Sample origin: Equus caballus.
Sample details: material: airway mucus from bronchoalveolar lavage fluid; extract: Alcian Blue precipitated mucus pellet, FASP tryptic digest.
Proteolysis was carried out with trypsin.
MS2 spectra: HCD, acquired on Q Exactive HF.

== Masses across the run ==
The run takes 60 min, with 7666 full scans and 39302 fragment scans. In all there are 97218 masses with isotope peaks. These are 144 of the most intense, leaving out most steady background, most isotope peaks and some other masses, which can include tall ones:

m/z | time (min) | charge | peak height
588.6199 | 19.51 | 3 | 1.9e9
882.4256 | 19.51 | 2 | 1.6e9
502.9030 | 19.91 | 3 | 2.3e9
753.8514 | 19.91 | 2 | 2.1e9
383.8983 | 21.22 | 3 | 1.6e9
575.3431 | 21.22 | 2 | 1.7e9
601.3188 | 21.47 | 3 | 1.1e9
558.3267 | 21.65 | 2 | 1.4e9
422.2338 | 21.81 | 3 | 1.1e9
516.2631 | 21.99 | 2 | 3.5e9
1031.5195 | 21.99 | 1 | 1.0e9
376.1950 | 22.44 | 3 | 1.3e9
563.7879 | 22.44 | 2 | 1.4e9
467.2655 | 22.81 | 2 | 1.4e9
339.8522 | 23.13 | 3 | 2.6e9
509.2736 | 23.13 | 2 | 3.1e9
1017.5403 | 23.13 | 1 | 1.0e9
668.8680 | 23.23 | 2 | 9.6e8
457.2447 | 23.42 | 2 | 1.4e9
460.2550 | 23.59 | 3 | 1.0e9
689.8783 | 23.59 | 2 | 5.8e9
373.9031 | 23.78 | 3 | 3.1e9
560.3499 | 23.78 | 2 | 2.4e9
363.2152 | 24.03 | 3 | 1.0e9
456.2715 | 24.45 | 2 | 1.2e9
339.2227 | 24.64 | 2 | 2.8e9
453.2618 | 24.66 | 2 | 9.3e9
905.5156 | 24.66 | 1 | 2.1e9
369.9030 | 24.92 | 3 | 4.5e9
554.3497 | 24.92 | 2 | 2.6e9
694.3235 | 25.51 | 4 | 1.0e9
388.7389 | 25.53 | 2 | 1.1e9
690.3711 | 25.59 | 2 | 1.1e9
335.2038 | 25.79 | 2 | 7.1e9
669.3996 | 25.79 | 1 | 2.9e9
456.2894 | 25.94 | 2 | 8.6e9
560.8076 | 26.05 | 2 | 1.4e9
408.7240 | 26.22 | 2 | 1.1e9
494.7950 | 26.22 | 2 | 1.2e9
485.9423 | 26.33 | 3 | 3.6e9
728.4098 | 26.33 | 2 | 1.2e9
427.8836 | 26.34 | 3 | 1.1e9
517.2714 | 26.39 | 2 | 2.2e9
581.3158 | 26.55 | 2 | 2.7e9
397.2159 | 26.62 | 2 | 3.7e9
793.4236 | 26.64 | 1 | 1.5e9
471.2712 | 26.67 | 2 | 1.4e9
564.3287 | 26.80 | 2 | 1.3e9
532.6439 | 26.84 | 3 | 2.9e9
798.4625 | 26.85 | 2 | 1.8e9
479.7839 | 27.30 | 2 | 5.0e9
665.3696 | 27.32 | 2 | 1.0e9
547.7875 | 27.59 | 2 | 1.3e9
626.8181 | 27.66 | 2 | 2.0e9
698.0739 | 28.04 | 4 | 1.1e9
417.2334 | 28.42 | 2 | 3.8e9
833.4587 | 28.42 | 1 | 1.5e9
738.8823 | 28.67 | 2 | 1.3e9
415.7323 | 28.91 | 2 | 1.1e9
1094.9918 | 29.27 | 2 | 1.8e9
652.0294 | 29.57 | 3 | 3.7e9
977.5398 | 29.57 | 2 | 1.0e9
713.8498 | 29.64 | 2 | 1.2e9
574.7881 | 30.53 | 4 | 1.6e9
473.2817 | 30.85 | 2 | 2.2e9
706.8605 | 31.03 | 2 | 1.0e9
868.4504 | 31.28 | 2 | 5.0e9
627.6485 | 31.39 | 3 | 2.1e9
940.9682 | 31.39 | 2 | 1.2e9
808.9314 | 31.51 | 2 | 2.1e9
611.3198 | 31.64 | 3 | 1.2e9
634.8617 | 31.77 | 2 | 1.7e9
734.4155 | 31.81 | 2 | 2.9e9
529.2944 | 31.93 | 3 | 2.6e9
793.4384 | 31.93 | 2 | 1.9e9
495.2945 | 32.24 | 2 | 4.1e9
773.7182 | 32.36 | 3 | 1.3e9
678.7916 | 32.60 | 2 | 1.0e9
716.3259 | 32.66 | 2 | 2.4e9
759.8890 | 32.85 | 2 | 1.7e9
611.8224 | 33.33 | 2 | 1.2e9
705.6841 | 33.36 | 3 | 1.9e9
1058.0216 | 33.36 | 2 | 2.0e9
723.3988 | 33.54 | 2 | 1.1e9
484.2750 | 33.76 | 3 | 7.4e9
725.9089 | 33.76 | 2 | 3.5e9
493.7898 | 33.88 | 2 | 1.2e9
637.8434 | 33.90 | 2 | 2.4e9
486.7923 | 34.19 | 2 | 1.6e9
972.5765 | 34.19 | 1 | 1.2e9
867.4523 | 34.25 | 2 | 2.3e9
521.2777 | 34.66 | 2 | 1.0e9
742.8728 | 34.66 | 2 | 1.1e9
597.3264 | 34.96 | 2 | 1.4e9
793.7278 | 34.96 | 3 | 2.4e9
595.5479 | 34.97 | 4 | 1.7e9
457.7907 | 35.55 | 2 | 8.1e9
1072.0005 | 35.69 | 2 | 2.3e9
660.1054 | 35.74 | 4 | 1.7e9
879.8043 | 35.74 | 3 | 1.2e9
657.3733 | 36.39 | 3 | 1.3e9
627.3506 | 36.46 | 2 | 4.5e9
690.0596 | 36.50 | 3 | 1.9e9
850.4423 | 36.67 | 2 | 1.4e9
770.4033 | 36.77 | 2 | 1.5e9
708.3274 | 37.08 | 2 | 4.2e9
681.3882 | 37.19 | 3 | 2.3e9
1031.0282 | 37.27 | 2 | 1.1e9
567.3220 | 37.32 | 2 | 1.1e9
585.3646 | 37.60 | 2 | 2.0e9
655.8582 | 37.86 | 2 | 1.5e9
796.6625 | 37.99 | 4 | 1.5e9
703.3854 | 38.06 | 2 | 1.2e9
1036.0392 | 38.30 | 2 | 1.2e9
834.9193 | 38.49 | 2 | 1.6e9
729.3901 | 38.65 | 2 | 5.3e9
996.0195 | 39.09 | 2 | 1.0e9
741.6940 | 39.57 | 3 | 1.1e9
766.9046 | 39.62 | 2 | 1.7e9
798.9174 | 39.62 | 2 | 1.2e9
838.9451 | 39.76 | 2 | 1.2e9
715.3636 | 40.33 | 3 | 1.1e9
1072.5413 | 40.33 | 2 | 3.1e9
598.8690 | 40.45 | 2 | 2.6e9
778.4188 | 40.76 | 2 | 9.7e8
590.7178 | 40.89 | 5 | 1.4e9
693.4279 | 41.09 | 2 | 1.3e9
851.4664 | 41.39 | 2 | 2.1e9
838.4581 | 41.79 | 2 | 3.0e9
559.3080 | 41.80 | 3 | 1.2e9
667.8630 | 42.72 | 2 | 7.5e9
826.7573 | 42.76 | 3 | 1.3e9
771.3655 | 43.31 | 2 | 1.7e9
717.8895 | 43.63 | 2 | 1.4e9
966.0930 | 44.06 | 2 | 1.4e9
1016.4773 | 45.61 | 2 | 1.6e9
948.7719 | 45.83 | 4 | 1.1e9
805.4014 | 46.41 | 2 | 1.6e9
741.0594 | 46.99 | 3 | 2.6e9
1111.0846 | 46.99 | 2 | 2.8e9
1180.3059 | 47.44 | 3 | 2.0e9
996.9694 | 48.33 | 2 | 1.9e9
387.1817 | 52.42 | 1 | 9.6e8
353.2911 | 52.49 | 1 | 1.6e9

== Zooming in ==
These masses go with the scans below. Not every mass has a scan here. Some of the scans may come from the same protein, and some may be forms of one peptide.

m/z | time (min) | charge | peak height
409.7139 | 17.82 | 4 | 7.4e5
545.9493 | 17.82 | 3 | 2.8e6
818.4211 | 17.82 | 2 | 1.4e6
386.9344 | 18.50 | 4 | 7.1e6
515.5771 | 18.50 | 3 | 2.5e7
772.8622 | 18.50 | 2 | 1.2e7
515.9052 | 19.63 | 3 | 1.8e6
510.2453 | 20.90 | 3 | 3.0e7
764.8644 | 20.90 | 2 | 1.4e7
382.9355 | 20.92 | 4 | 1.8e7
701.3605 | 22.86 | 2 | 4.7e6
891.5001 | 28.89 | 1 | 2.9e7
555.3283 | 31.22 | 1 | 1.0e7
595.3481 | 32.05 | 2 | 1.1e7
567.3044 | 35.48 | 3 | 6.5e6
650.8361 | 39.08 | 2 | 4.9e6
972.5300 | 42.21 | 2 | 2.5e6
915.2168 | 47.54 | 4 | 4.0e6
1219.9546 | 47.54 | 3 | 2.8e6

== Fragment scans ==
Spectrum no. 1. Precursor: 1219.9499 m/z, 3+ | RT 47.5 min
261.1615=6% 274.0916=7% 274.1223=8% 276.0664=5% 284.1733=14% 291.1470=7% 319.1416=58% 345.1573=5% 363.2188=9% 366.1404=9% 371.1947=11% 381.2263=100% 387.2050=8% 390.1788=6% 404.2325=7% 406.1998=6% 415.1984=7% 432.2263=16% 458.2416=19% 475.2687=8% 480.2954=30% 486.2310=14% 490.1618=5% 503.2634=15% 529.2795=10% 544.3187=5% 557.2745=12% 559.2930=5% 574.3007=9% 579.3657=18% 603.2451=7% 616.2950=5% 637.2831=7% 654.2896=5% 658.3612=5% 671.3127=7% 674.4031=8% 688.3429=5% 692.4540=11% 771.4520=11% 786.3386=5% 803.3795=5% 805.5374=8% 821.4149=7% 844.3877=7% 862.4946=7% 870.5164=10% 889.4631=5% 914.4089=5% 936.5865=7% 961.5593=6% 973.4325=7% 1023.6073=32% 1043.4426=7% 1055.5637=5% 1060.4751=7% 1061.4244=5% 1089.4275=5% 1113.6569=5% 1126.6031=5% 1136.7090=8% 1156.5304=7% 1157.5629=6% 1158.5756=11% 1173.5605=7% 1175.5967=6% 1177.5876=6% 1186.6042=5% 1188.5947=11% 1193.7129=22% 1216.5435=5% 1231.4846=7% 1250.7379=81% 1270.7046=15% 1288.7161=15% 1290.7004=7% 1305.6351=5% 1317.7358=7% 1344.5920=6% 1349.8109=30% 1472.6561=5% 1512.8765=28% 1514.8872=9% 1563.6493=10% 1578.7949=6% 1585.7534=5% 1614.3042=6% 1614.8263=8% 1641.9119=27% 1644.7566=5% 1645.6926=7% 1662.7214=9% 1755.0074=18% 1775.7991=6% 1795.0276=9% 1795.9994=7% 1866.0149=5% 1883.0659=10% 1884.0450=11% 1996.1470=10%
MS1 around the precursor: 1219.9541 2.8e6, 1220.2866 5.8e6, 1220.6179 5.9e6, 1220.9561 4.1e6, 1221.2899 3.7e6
Peptide: GNFLAANDQELDC[+57.0215]DVLQLEYVGGISMLIVVPHK - almost certain
Protein: Serpin family D member 1 (SERPIND1, F7BM31)
Marked peaks: 284.1733: y2 | 381.2263: y3 | 480.2954: y4 | 579.3657: y5 | 692.4540: y6 | 805.5374: y7 | 1023.6073: y9 | 1193.7129: y11 | 1250.7379: y12 | 1349.8109: y13 | 1512.8765: y14 | 1641.9119: y15 | 1755.0074: y16 | 1883.0659: y17 | 1996.1470: y18 | 319.1416: b3 | 432.2263: b4 | 503.2634: b5 | 574.3007: b6 | 688.3429: b7 | 803.3795: b8 | 1060.4751: b10 | 1173.5605: b11 | 1563.6493: b14 | 1662.7214: b15 | 1775.7991: b16 | 363.2188: y3-H2O | 1866.0149: y17-NH3 | 1290.7004: y23-H2O 2+ | 415.1984: b4-NH3 | 557.2745: b6-NH3 | 671.3127: b7-NH3 | 786.3386: b8-NH3 | 914.4089: b9-NH3 | 1043.4426: b10-NH3 | 1156.5304: b11-NH3 | 1645.6926: b15-NH3 | 291.1470: a3 | 404.2325: a4 | 475.2687: a5 | 261.1615: int. FL | 276.0664: int. DC[+57.0215] | 371.1947: int. QEL | 406.1998: int. LEY | 490.1618: int. DC[+57.0215]DV

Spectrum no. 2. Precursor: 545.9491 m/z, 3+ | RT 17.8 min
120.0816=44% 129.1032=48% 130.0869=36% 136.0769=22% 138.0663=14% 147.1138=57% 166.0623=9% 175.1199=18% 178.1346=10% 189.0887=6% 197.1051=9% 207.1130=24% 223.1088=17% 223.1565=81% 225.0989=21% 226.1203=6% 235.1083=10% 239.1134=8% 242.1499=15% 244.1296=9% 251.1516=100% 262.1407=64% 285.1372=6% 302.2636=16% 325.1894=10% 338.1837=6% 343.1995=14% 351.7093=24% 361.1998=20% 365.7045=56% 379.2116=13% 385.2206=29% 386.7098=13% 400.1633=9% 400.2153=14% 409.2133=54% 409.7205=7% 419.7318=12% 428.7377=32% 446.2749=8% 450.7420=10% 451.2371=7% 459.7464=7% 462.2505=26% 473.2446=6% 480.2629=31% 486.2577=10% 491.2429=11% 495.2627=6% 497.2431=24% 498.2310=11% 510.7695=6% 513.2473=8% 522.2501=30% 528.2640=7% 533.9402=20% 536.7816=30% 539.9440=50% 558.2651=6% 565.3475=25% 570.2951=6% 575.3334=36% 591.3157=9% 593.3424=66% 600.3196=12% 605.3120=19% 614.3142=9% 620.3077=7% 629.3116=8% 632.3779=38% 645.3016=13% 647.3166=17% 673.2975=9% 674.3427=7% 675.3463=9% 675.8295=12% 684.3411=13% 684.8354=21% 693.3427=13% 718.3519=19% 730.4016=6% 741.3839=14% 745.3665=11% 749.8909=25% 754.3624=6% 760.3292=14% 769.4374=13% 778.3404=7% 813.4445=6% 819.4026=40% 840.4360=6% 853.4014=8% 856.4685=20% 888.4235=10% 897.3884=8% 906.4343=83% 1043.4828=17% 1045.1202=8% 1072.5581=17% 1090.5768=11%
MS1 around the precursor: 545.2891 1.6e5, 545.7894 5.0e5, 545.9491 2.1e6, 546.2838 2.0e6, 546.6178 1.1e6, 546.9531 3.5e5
Peptide: HLQTLHSTATHFDK - almost certain
Protein: Receptor-type tyrosine-protein phosphatase (PTPRE, A0A9L0TBE6)
Marked peaks: 147.1138: y1 | 262.1407: y2 | 409.2133: y3 | 647.3166: y5 | 718.3519: y6 | 819.4026: y7 | 906.4343: y8 | 1043.4828: y9 | 522.2501: y9 2+ | 629.3116: y11 2+ | 693.3427: y12 2+ | 749.8909: y13 2+ | 251.1516: b2 | 379.2116: b3 | 480.2629: b4 | 593.3424: b5 | 730.4016: b6 | 365.7045: b6 2+ | 459.7464: b8 2+ | 495.2627: b9 2+ | 1090.5768: b10 | 614.3142: b11 2+ | 745.3665: b13 2+ | 129.1032: y1-H2O | 130.0869: y1-NH3 | 244.1296: y2-H2O | 528.2640: y4-H2O | 888.4235: y8-H2O | 513.2473: y9-H2O 2+ | 620.3077: y11-H2O 2+ | 684.3411: y12-H2O 2+ | 684.8354: y12-NH3 2+ | 741.3839: y13-NH3 2+ | 361.1998: b3-H2O | 462.2505: b4-H2O | 575.3334: b5-H2O | 400.2153: b7-H2O 2+ | 450.7420: b8-H2O 2+ | 451.2371: b8-NH3 2+ | 486.2577: b9-H2O 2+ | 1072.5581: b10-H2O | 536.7816: b10-H2O 2+ | 605.3120: b11-H2O 2+ | 223.1565: a2 | 565.3475: a5 | 539.9440: parent-H2O 3+ | 189.0887: int. ST | 197.1051: int. HS-CO | 225.0989: int. HS | 239.1134: int. TH | 242.1499: int. LQ | 285.1372: int. HF | 325.1894: int. LQT-H2O | 338.1837: int. LHS | 343.1995: int. LQT | 400.1633: int. HFD | 120.0816: F immonium

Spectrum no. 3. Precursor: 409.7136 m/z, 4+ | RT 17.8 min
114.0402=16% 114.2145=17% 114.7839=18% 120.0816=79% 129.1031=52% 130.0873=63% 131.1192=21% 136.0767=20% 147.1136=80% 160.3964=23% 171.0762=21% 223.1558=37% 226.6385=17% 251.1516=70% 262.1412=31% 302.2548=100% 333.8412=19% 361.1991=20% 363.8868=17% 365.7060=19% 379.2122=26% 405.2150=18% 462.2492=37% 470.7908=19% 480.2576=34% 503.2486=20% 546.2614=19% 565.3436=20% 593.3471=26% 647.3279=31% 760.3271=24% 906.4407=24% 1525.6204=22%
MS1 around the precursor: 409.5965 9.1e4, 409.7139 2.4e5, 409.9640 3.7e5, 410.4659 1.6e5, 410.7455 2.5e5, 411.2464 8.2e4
Same neutral mass as scan 2, in a different charge state and at about the same time. Shared peaks include scan 2's b3, b4, b5, b6 2+, y1, y2, y5 and y8.
Peptide: HLQTLHSTATHFDK - almost certain
Protein: Receptor-type tyrosine-protein phosphatase (PTPRE, A0A9L0TBE6)
Marked peaks: 147.1136: y1 | 262.1412: y2 | 546.2614: y4 | 647.3279: y5 | 906.4407: y8 | 251.1516: b2 | 379.2122: b3 | 480.2576: b4 | 593.3471: b5 | 365.7060: b6 2+ | 129.1031: y1-H2O | 130.0873: y1-NH3 | 361.1991: b3-H2O | 462.2492: b4-H2O | 223.1558: a2 | 405.2150: parent-H2O 4+ | 120.0816: F immonium

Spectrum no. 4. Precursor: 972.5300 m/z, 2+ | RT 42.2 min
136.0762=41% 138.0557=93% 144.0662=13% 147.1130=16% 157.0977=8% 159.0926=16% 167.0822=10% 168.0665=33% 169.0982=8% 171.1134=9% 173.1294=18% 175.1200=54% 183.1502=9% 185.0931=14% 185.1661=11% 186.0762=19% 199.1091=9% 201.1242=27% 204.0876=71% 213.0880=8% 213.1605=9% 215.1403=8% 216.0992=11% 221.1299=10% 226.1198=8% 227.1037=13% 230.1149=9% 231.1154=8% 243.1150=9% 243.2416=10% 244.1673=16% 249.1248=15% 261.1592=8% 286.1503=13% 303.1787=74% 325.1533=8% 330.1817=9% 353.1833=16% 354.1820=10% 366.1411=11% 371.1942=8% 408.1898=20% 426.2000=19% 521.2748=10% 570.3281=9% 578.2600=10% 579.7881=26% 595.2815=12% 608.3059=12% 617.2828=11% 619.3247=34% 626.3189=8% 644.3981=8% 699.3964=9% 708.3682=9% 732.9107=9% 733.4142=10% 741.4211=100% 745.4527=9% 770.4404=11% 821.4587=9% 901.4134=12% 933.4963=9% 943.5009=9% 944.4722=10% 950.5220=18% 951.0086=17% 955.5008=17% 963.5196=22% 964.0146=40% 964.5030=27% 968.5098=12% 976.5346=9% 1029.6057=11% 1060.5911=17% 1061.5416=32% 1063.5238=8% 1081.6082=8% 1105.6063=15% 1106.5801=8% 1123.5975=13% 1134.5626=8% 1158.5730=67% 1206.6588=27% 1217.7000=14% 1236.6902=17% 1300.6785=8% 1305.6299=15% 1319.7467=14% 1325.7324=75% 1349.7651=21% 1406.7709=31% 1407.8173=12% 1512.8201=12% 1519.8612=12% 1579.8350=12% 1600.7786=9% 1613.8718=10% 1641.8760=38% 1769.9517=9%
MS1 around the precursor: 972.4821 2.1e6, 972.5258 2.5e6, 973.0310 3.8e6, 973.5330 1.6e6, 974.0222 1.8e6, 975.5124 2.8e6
Peptide: FTVDRPFLFLIYEQR - almost certain
Protein: Serpin family D member 1 (SERPIND1, F7BM31)
Marked peaks: 175.1200: y1 | 303.1787: y2 | 595.2815: y4 | 708.3682: y5 | 821.4587: y6 | 968.5098: y7 | 1081.6082: y8 | 1325.7324: y10 | 741.4211: y11 2+ | 249.1248: b2 | 619.3247: b5 | 976.5346: b8 | 1123.5975: b9 | 1236.6902: b10 | 1349.7651: b11 | 1512.8201: b12 | 1641.8760: b13 | 1769.9517: b14 | 286.1503: y2-NH3 | 578.2600: y4-NH3 | 950.5220: y7-H2O | 732.9107: y11-NH3 2+ | 1579.8350: y12-NH3 | 231.1154: b2-H2O | 330.1817: b3-H2O | 1105.6063: b9-H2O | 1106.5801: b9-NH3 | 221.1299: a2 | 1613.8718: a13 | 963.5196: parent-H2O 2+ | 964.0146: parent-NH3 2+ | 136.0762: Y immonium | 733.4142: y11-NH3 2+ 13C

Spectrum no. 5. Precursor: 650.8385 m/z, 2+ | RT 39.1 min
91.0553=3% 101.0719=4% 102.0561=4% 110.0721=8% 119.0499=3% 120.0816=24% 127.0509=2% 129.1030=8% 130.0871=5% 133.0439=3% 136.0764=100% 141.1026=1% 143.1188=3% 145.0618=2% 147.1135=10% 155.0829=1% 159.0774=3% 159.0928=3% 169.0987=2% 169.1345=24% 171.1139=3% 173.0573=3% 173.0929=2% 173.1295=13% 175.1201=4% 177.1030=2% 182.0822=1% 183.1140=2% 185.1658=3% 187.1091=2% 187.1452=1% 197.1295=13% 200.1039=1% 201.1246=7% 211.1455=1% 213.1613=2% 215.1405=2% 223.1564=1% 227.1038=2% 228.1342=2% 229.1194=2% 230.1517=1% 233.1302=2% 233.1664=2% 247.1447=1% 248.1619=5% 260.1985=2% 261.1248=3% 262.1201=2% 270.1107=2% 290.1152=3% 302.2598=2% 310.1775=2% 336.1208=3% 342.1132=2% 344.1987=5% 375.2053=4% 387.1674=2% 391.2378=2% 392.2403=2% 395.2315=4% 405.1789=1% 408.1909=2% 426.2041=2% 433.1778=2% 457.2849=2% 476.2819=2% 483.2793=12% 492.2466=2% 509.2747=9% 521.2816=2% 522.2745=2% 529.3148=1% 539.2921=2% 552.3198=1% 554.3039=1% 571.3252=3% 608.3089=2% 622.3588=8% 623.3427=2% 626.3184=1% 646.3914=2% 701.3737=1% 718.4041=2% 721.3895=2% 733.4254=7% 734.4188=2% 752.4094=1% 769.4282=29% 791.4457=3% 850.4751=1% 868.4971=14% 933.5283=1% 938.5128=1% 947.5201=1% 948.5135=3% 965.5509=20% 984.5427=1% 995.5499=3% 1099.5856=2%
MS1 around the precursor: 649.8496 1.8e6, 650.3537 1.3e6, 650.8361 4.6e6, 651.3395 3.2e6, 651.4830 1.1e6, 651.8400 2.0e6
Peptide: GDYPVFLNFTK - almost certain
Protein: Cytochrome P450 family 2 subfamily F member 1 (CYP2F1, A0A3Q2H5D8)
Marked peaks: 147.1135: y1 | 248.1619: y2 | 395.2315: y3 | 509.2747: y4 | 622.3588: y5 | 769.4282: y6 | 868.4971: y7 | 965.5509: y8 | 483.2793: y8 2+ | 173.0573: b2 | 336.1208: b3 | 433.1778: b4 | 129.1030: y1-H2O | 130.0871: y1-NH3 | 230.1517: y2-H2O | 492.2466: y4-NH3 | 752.4094: y6-NH3 | 145.0618: a2 | 405.1789: a4 | 169.1345: int. PV-CO | 197.1295: int. PV | 228.1342: int. LN | 233.1302: int. YP-CO | 247.1447: int. VF | 261.1248: int. YP | 262.1201: int. NF | 344.1987: int. PVF | 375.2053: int. FLN | 457.2849: int. PVFL | 522.2745: int. FLNF | 571.3252: int. PVFLN | 120.0816: F immonium | 136.0764: Y immonium

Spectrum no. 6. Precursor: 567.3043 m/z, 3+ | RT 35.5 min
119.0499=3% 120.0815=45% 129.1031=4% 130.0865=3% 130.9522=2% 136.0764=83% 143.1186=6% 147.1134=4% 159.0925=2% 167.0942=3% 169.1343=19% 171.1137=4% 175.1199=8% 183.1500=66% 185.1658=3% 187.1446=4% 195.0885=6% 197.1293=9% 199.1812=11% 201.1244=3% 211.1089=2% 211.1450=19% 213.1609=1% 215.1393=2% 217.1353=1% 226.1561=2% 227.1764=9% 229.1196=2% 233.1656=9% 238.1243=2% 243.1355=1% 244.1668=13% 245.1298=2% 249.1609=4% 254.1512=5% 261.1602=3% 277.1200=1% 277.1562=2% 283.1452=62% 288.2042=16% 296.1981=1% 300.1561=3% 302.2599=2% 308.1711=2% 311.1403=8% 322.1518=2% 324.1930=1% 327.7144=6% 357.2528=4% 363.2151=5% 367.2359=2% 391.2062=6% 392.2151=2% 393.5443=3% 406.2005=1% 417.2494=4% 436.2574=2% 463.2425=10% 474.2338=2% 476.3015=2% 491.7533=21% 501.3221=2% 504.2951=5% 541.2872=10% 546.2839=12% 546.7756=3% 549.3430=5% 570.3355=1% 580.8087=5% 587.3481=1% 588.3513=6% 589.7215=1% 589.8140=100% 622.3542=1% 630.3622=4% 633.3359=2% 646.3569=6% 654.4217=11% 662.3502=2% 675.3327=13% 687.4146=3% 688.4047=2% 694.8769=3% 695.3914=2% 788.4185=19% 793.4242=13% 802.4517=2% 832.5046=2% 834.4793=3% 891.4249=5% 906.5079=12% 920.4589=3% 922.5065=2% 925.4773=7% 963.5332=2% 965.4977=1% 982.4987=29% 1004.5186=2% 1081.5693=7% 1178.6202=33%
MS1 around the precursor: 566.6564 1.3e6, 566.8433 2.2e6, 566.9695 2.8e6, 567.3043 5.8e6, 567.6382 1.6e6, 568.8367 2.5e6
Peptide: YFPIPVGHLEEEIR isolated at M+1 - almost certain
Protein: Receptor-type tyrosine-protein phosphatase (PTPRE, A0A9L0TBE6)
Marked peaks: 175.1199: y1 | 288.2042: y2 | 417.2494: y3 | 675.3327: y5 | 788.4185: y6 | 925.4773: y7 | 463.2425: y7 2+ | 982.4987: y8 | 491.7533: y8 2+ | 1081.5693: y9 | 541.2872: y9 2+ | 1178.6202: y10 | 589.8140: y10 2+ | 646.3569: y11 2+ | 694.8769: y12 2+ | 311.1403: b2 | 580.8087: y10-H2O 2+ | 283.1452: a2 | 167.0942: int. GH-CO | 169.1343: int. PV-CO | 183.1500: int. PI-CO | 195.0885: int. GH | 197.1293: int. PV | 211.1450: int. PI | 215.1393: int. LE-CO | 217.1353: int. FP-CO | 243.1355: int. LE | 245.1298: int. FP | 254.1512: int. PVG | 308.1711: int. GHL | 367.2359: int. IPVG | 504.2951: int. PVGHL | 633.3359: int. PVGHLE | 120.0815: F immonium | 136.0764: Y immonium

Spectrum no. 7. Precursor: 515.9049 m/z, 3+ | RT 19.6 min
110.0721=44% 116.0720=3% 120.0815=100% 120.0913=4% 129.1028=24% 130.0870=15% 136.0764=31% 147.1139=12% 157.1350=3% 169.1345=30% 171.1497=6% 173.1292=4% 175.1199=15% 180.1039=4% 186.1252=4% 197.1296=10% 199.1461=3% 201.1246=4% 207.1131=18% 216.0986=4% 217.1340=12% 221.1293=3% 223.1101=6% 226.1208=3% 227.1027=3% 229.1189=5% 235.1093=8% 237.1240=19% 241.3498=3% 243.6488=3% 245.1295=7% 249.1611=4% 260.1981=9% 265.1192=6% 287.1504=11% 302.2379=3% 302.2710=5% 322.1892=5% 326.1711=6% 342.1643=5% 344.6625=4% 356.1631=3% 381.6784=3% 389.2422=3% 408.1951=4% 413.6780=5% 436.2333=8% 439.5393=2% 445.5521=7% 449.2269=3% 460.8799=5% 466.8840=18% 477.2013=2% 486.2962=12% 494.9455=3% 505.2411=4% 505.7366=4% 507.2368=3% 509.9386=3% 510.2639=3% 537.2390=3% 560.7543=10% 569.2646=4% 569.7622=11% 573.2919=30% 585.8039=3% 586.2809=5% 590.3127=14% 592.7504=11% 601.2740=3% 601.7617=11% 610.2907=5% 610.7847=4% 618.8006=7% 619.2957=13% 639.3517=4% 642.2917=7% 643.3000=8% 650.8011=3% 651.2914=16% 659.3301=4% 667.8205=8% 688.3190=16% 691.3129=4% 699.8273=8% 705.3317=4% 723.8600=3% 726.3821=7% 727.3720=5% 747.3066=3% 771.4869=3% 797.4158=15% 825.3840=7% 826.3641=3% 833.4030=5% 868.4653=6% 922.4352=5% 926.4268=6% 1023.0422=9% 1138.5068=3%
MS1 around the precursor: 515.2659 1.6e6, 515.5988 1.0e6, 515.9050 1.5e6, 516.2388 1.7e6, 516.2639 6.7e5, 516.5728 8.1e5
Peptide: FPVEM[+15.9949]THN[+0.9840]HNFR - almost certain
Protein: Serpin family D member 1 (SERPIND1, F7BM31)
Marked peaks: 175.1199: y1 | 322.1892: y2 | 436.2333: y3 | 573.2919: y4 | 287.1504: y4 2+ | 688.3190: y5 | 344.6625: y5 2+ | 825.3840: y6 | 926.4268: y7 | 537.2390: y8 2+ | 601.7617: y9 2+ | 651.2914: y10 2+ | 466.8840: y11 3+ | 245.1295: b2 | 1138.5068: y9-CH4SO | 569.7622: y9-CH4SO 2+ | 592.7504: y9-H2O 2+ | 619.2957: y10-CH4SO 2+ | 642.2917: y10-H2O 2+ | 217.1340: a2 | 326.1711: int. PVE | 477.2013: int. VEM[+15.9949]T | 110.0721: H immonium | 120.0815: F immonium

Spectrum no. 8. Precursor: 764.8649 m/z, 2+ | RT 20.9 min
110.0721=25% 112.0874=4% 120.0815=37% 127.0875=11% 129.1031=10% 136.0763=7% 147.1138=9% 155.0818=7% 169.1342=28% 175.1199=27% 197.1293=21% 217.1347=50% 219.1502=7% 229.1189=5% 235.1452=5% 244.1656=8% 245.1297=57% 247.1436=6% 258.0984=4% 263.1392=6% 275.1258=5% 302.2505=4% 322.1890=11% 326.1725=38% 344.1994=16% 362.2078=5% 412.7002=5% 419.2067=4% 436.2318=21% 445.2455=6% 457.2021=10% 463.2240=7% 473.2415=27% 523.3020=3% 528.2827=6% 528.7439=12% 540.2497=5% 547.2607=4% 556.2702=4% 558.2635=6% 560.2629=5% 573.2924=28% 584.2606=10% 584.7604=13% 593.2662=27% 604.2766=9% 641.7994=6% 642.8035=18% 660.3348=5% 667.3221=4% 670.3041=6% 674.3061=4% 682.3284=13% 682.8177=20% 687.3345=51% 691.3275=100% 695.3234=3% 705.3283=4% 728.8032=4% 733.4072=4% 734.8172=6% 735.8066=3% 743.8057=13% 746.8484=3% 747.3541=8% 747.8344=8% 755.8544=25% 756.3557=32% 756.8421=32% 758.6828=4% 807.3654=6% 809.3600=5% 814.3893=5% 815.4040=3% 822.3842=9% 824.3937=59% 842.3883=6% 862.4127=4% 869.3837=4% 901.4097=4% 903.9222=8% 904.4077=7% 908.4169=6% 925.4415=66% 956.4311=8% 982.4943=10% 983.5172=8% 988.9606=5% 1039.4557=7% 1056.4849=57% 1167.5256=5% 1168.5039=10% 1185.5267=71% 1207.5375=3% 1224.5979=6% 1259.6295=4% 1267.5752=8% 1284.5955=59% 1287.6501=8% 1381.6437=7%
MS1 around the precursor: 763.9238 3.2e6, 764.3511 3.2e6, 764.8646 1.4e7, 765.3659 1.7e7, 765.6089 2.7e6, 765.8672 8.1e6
Against scan 7, this peptide measures about 16.98 Da lighter. Shared peaks include that scan's b2, y1, y2, y3 and y4. Shifted by that mass, divided by the ion's charge: scan 7's y8 2+ to 528.7439, y9 2+ to 593.2662, y10 2+ to 642.8035.
Peptide: FPVEMTHNHNFR - almost certain
Protein: Serpin family D member 1 (SERPIND1, F7BM31)
Marked peaks: 175.1199: y1 | 322.1890: y2 | 436.2318: y3 | 573.2924: y4 | 687.3345: y5 | 824.3937: y6 | 412.7002: y6 2+ | 925.4415: y7 | 463.2240: y7 2+ | 1056.4849: y8 | 528.7439: y8 2+ | 1185.5267: y9 | 593.2662: y9 2+ | 1284.5955: y10 | 642.8035: y10 2+ | 1381.6437: y11 | 691.3275: y11 2+ | 245.1297: b2 | 344.1994: b3 | 473.2415: b4 | 604.2766: b5 | 705.3283: b6 | 842.3883: b7 | 956.4311: b8 | 1207.5375: b10 | 419.2067: y3-NH3 | 556.2702: y4-NH3 | 670.3041: y5-NH3 | 807.3654: y6-NH3 | 908.4169: y7-NH3 | 1039.4557: y8-NH3 | 1167.5256: y9-H2O | 1168.5039: y9-NH3 | 584.2606: y9-H2O 2+ | 584.7604: y9-NH3 2+ | 1267.5752: y10-NH3 | 682.3284: y11-H2O 2+ | 682.8177: y11-NH3 2+ | 217.1347: a2 | 445.2455: a4 | 814.3893: a7 | 755.8544: parent-H2O 2+ | 756.3557: parent-NH3 2+ | 169.1342: int. PV-CO | 197.1293: int. PV | 229.1189: int. VE | 326.1725: int. PVE | 558.2635: int. PVEMT | 695.3234: int. PVEMTH | 110.0721: H immonium | 112.0874: R-NH3 immonium | 120.0815: F immonium

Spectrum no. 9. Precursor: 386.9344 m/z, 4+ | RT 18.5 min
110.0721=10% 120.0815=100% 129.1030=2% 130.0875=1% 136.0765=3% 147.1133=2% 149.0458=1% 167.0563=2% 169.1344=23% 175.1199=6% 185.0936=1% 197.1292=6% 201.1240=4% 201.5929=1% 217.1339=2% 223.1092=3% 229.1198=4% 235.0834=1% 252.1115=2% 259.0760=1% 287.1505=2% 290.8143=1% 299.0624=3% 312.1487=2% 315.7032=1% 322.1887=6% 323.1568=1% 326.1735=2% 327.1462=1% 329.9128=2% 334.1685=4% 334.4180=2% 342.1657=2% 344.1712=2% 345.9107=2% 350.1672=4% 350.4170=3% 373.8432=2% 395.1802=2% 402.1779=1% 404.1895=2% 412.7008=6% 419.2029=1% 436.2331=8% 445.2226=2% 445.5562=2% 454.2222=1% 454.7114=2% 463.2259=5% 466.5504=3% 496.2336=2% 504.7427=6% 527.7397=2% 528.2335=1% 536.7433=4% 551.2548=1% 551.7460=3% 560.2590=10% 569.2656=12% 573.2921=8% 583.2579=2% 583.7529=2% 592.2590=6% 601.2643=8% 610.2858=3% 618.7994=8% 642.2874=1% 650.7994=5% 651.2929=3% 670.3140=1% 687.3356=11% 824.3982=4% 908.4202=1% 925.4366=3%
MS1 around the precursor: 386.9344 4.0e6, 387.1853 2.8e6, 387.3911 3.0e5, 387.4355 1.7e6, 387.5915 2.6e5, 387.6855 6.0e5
Relative to scan 7, the neutral mass is about 0.98 Da lighter. Shared peaks include scan 7's y1, y2, y3, y4 and y4 2+. Shifted by that mass, divided by the ion's charge: scan 7's y5 to 687.3356, y5 2+ to 344.1712, y6 to 824.3982, y7 to 925.4366, y8 2+ to 536.7433.
Peptide: FPVEM[+15.9949]THNHNFR - almost certain
Protein: Serpin family D member 1 (SERPIND1, F7BM31)
Marked peaks: 175.1199: y1 | 322.1887: y2 | 436.2331: y3 | 573.2921: y4 | 287.1505: y4 2+ | 687.3356: y5 | 344.1712: y5 2+ | 824.3982: y6 | 412.7008: y6 2+ | 925.4366: y7 | 463.2259: y7 2+ | 536.7433: y8 2+ | 601.2643: y9 2+ | 650.7994: y10 2+ | 466.5504: y11 3+ | 350.1672: y11 4+ | 419.2029: y3-NH3 | 670.3140: y5-NH3 | 404.1895: y6-NH3 2+ | 908.4202: y7-NH3 | 454.2222: y7-H2O 2+ | 454.7114: y7-NH3 2+ | 504.7427: y8-CH4SO 2+ | 527.7397: y8-H2O 2+ | 528.2335: y8-NH3 2+ | 569.2656: y9-CH4SO 2+ | 592.2590: y9-H2O 2+ | 618.7994: y10-CH4SO 2+ | 642.2874: y10-NH3 2+ | 217.1339: a2 | 169.1344: int. PV-CO | 197.1292: int. PV | 201.1240: int. VE-CO | 229.1198: int. VE | 252.1115: int. HN | 326.1735: int. PVE | 110.0721: H immonium | 120.0815: F immonium | 350.4170: y11 4+ 13C

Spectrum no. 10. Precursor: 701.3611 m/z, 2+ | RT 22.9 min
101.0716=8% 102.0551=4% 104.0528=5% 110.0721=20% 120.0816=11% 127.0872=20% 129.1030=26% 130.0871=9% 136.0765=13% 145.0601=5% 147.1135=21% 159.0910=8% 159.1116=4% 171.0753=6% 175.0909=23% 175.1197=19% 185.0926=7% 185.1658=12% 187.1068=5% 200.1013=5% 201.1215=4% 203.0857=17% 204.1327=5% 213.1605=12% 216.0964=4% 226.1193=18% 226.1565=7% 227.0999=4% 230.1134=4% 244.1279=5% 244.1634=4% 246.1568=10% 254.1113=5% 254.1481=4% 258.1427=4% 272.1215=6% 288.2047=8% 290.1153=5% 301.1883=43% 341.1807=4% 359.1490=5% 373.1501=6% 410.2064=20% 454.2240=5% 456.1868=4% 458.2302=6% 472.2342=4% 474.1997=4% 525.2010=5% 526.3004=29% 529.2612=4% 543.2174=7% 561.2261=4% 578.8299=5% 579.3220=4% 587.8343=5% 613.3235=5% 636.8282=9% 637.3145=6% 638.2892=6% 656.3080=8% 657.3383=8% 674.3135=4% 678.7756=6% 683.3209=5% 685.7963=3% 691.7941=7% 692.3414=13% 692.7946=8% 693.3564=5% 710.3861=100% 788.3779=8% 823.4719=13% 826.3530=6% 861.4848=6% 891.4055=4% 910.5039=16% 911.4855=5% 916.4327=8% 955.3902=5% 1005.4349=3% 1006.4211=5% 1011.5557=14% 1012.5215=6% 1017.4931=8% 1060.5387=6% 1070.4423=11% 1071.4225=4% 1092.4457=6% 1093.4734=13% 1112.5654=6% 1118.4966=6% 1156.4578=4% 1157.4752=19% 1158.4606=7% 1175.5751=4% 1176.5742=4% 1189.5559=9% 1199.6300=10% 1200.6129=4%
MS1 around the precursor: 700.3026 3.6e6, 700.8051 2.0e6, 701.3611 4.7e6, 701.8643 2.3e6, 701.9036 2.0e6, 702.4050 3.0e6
Peptide: AMSTTSIPSPQPGK - almost certain
Protein: Drebrin-like protein (DBNL, A0A5F5PJ10)
Marked peaks: 147.1135: y1 | 204.1327: y2 | 301.1883: y3 | 526.3004: y5 | 710.3861: y7 | 823.4719: y8 | 910.5039: y9 | 1011.5557: y10 | 1199.6300: y12 | 203.0857: b2 | 290.1153: b3 | 129.1030: y1-H2O | 130.0871: y1-NH3 | 187.1068: y2-NH3 | 693.3564: y7-NH3 | 474.1997: b5-H2O | 674.3135: b7-H2O | 175.0909: a2 | 410.2064: int. PSPQ | 101.0716: Q immonium | 104.0528: M immonium

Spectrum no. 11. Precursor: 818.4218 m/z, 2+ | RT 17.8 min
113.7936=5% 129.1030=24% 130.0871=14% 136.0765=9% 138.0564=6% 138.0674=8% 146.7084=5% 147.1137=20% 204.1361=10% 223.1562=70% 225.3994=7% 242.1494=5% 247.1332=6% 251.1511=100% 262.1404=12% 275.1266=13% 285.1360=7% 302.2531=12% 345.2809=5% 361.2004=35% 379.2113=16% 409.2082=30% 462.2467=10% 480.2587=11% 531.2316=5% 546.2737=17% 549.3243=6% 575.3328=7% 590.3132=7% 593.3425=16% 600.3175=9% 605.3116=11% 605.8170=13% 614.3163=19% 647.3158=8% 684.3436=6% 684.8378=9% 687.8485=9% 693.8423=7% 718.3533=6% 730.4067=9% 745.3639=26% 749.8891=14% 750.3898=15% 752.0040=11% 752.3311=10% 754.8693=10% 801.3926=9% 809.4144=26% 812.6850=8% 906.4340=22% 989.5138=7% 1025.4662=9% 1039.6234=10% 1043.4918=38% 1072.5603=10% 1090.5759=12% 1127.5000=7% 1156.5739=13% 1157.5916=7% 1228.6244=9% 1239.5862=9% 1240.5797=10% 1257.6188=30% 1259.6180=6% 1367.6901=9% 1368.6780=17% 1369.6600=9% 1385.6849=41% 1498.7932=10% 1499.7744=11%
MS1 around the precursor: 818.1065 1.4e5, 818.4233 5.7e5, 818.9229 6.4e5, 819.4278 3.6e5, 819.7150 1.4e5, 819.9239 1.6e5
Same neutral mass as scan 2, in a different charge state and at about the same time. Recurring here: scan 2's y1, y2, y3, y5, y6, y8, y9 and y13 2+.
Peptide: HLQTLHSTATHFDK - almost certain
Protein: Receptor-type tyrosine-protein phosphatase (PTPRE, A0A9L0TBE6)
Marked peaks: 147.1137: y1 | 262.1404: y2 | 409.2082: y3 | 546.2737: y4 | 647.3158: y5 | 718.3533: y6 | 906.4340: y8 | 1043.4918: y9 | 1156.5739: y10 | 1257.6188: y11 | 1385.6849: y12 | 749.8891: y13 2+ | 251.1511: b2 | 379.2113: b3 | 480.2587: b4 | 593.3425: b5 | 730.4067: b6 | 989.5138: b9 | 1090.5759: b10 | 614.3163: b11 2+ | 687.8485: b12 2+ | 745.3639: b13 2+ | 129.1030: y1-H2O | 130.0871: y1-NH3 | 801.3926: y7-H2O | 1367.6901: y12-H2O | 684.3436: y12-H2O 2+ | 684.8378: y12-NH3 2+ | 361.2004: b3-H2O | 462.2467: b4-H2O | 575.3328: b5-H2O | 1072.5603: b10-H2O | 605.3116: b11-H2O 2+ | 223.1562: a2 | 809.4144: parent-H2O 2+ | 242.1494: int. LQ | 285.1360: int. HF | 605.8170: b11-H2O 2+ 13C | 750.3898: y13 2+ 13C

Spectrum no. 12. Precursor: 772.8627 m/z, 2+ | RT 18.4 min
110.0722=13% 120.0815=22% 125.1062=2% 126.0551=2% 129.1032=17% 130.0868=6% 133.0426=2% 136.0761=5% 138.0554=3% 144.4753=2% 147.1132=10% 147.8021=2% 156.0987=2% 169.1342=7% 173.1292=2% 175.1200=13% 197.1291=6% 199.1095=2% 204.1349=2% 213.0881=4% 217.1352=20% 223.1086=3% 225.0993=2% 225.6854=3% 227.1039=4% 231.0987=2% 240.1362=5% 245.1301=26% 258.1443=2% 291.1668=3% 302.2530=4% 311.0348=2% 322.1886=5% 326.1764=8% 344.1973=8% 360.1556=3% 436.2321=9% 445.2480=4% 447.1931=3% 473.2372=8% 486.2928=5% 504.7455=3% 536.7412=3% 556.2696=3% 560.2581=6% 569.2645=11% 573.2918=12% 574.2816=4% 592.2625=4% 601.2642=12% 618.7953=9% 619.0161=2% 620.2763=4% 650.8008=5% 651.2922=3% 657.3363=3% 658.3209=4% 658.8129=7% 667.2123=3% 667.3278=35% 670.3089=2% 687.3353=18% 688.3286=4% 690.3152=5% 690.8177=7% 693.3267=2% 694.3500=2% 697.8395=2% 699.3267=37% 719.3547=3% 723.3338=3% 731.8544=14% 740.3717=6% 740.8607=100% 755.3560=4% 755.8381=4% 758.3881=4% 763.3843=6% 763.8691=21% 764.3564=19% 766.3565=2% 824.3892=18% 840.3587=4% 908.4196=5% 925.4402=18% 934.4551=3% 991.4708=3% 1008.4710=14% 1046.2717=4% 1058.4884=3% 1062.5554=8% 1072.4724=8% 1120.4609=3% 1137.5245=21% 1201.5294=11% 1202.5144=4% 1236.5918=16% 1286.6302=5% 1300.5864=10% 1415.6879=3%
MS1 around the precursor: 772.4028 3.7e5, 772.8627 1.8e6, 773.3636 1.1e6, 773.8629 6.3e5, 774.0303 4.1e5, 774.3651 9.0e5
Same neutral mass as scan 9, in a different charge state and at about the same time. The peaks in common include scan 9's y3, y4, y5, y6, y7, y8 2+, y9 2+ and y10 2+.
Peptide: FPVEM[+15.9949]THNHNFR - almost certain
Protein: Serpin family D member 1 (SERPIND1, F7BM31)
Marked peaks: 175.1200: y1 | 322.1886: y2 | 436.2321: y3 | 573.2918: y4 | 687.3353: y5 | 824.3892: y6 | 925.4402: y7 | 1072.4724: y8 | 536.7412: y8 2+ | 1201.5294: y9 | 601.2642: y9 2+ | 1300.5864: y10 | 650.8008: y10 2+ | 699.3267: y11 2+ | 245.1301: b2 | 344.1973: b3 | 473.2372: b4 | 620.2763: b5 | 556.2696: y4-NH3 | 670.3089: y5-NH3 | 908.4196: y7-NH3 | 504.7455: y8-CH4SO 2+ | 1137.5245: y9-CH4SO | 569.2645: y9-CH4SO 2+ | 592.2625: y9-H2O 2+ | 1236.5918: y10-CH4SO | 618.7953: y10-CH4SO 2+ | 667.3278: y11-CH4SO 2+ | 690.3152: y11-H2O 2+ | 690.8177: y11-NH3 2+ | 217.1352: a2 | 445.2480: a4 | 740.8607: parent-CH4SO 2+ | 764.3564: parent-NH3 2+ | 169.1342: int. PV-CO | 197.1291: int. PV | 110.0722: H immonium | 120.0815: F immonium

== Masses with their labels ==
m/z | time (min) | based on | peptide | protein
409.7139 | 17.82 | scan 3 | HLQTLHSTATHFDK | PTPRE
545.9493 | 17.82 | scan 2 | HLQTLHSTATHFDK | PTPRE
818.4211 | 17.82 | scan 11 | HLQTLHSTATHFDK | PTPRE
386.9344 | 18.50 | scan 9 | FPVEM[+15.9949]THNHNFR | SERPIND1
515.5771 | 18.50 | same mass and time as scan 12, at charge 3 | FPVEM[+15.9949]THNHNFR | SERPIND1
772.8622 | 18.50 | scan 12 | FPVEM[+15.9949]THNHNFR | SERPIND1
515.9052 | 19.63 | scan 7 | FPVEM[+15.9949]THN[+0.9840]HNFR | SERPIND1
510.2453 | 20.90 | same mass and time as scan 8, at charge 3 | FPVEMTHNHNFR | SERPIND1
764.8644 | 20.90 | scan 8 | FPVEMTHNHNFR | SERPIND1
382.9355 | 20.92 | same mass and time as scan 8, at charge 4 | FPVEMTHNHNFR | SERPIND1
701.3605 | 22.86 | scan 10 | AMSTTSIPSPQPGK | DBNL
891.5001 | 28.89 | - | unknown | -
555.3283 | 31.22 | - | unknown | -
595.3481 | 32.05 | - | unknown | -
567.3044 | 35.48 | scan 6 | YFPIPVGHLEEEIR isolated at M+1 | PTPRE
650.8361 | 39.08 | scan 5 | GDYPVFLNFTK | CYP2F1
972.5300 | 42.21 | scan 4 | FTVDRPFLFLIYEQR | SERPIND1
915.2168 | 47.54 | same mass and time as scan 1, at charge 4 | GNFLAANDQELDC[+57.0215]DVLQLEYVGGISMLIVVPHK | SERPIND1
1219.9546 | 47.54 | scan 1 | GNFLAANDQELDC[+57.0215]DVLQLEYVGGISMLIVVPHK | SERPIND1

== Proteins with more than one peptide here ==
- Scans 1, 4, 7, 8, 9 and 12: 3 peptides of Serpin family D member 1 (SERPIND1, F7BM31). These scans cover residues 300-311, 327-359 and 466-480 of its 496 residues.
- Scans 2, 3, 6 and 11: 2 peptides of Receptor-type tyrosine-protein phosphatase (PTPRE, A0A9L0TBE6). These scans cover residues 133-146 and 431-444 of its 721 residues.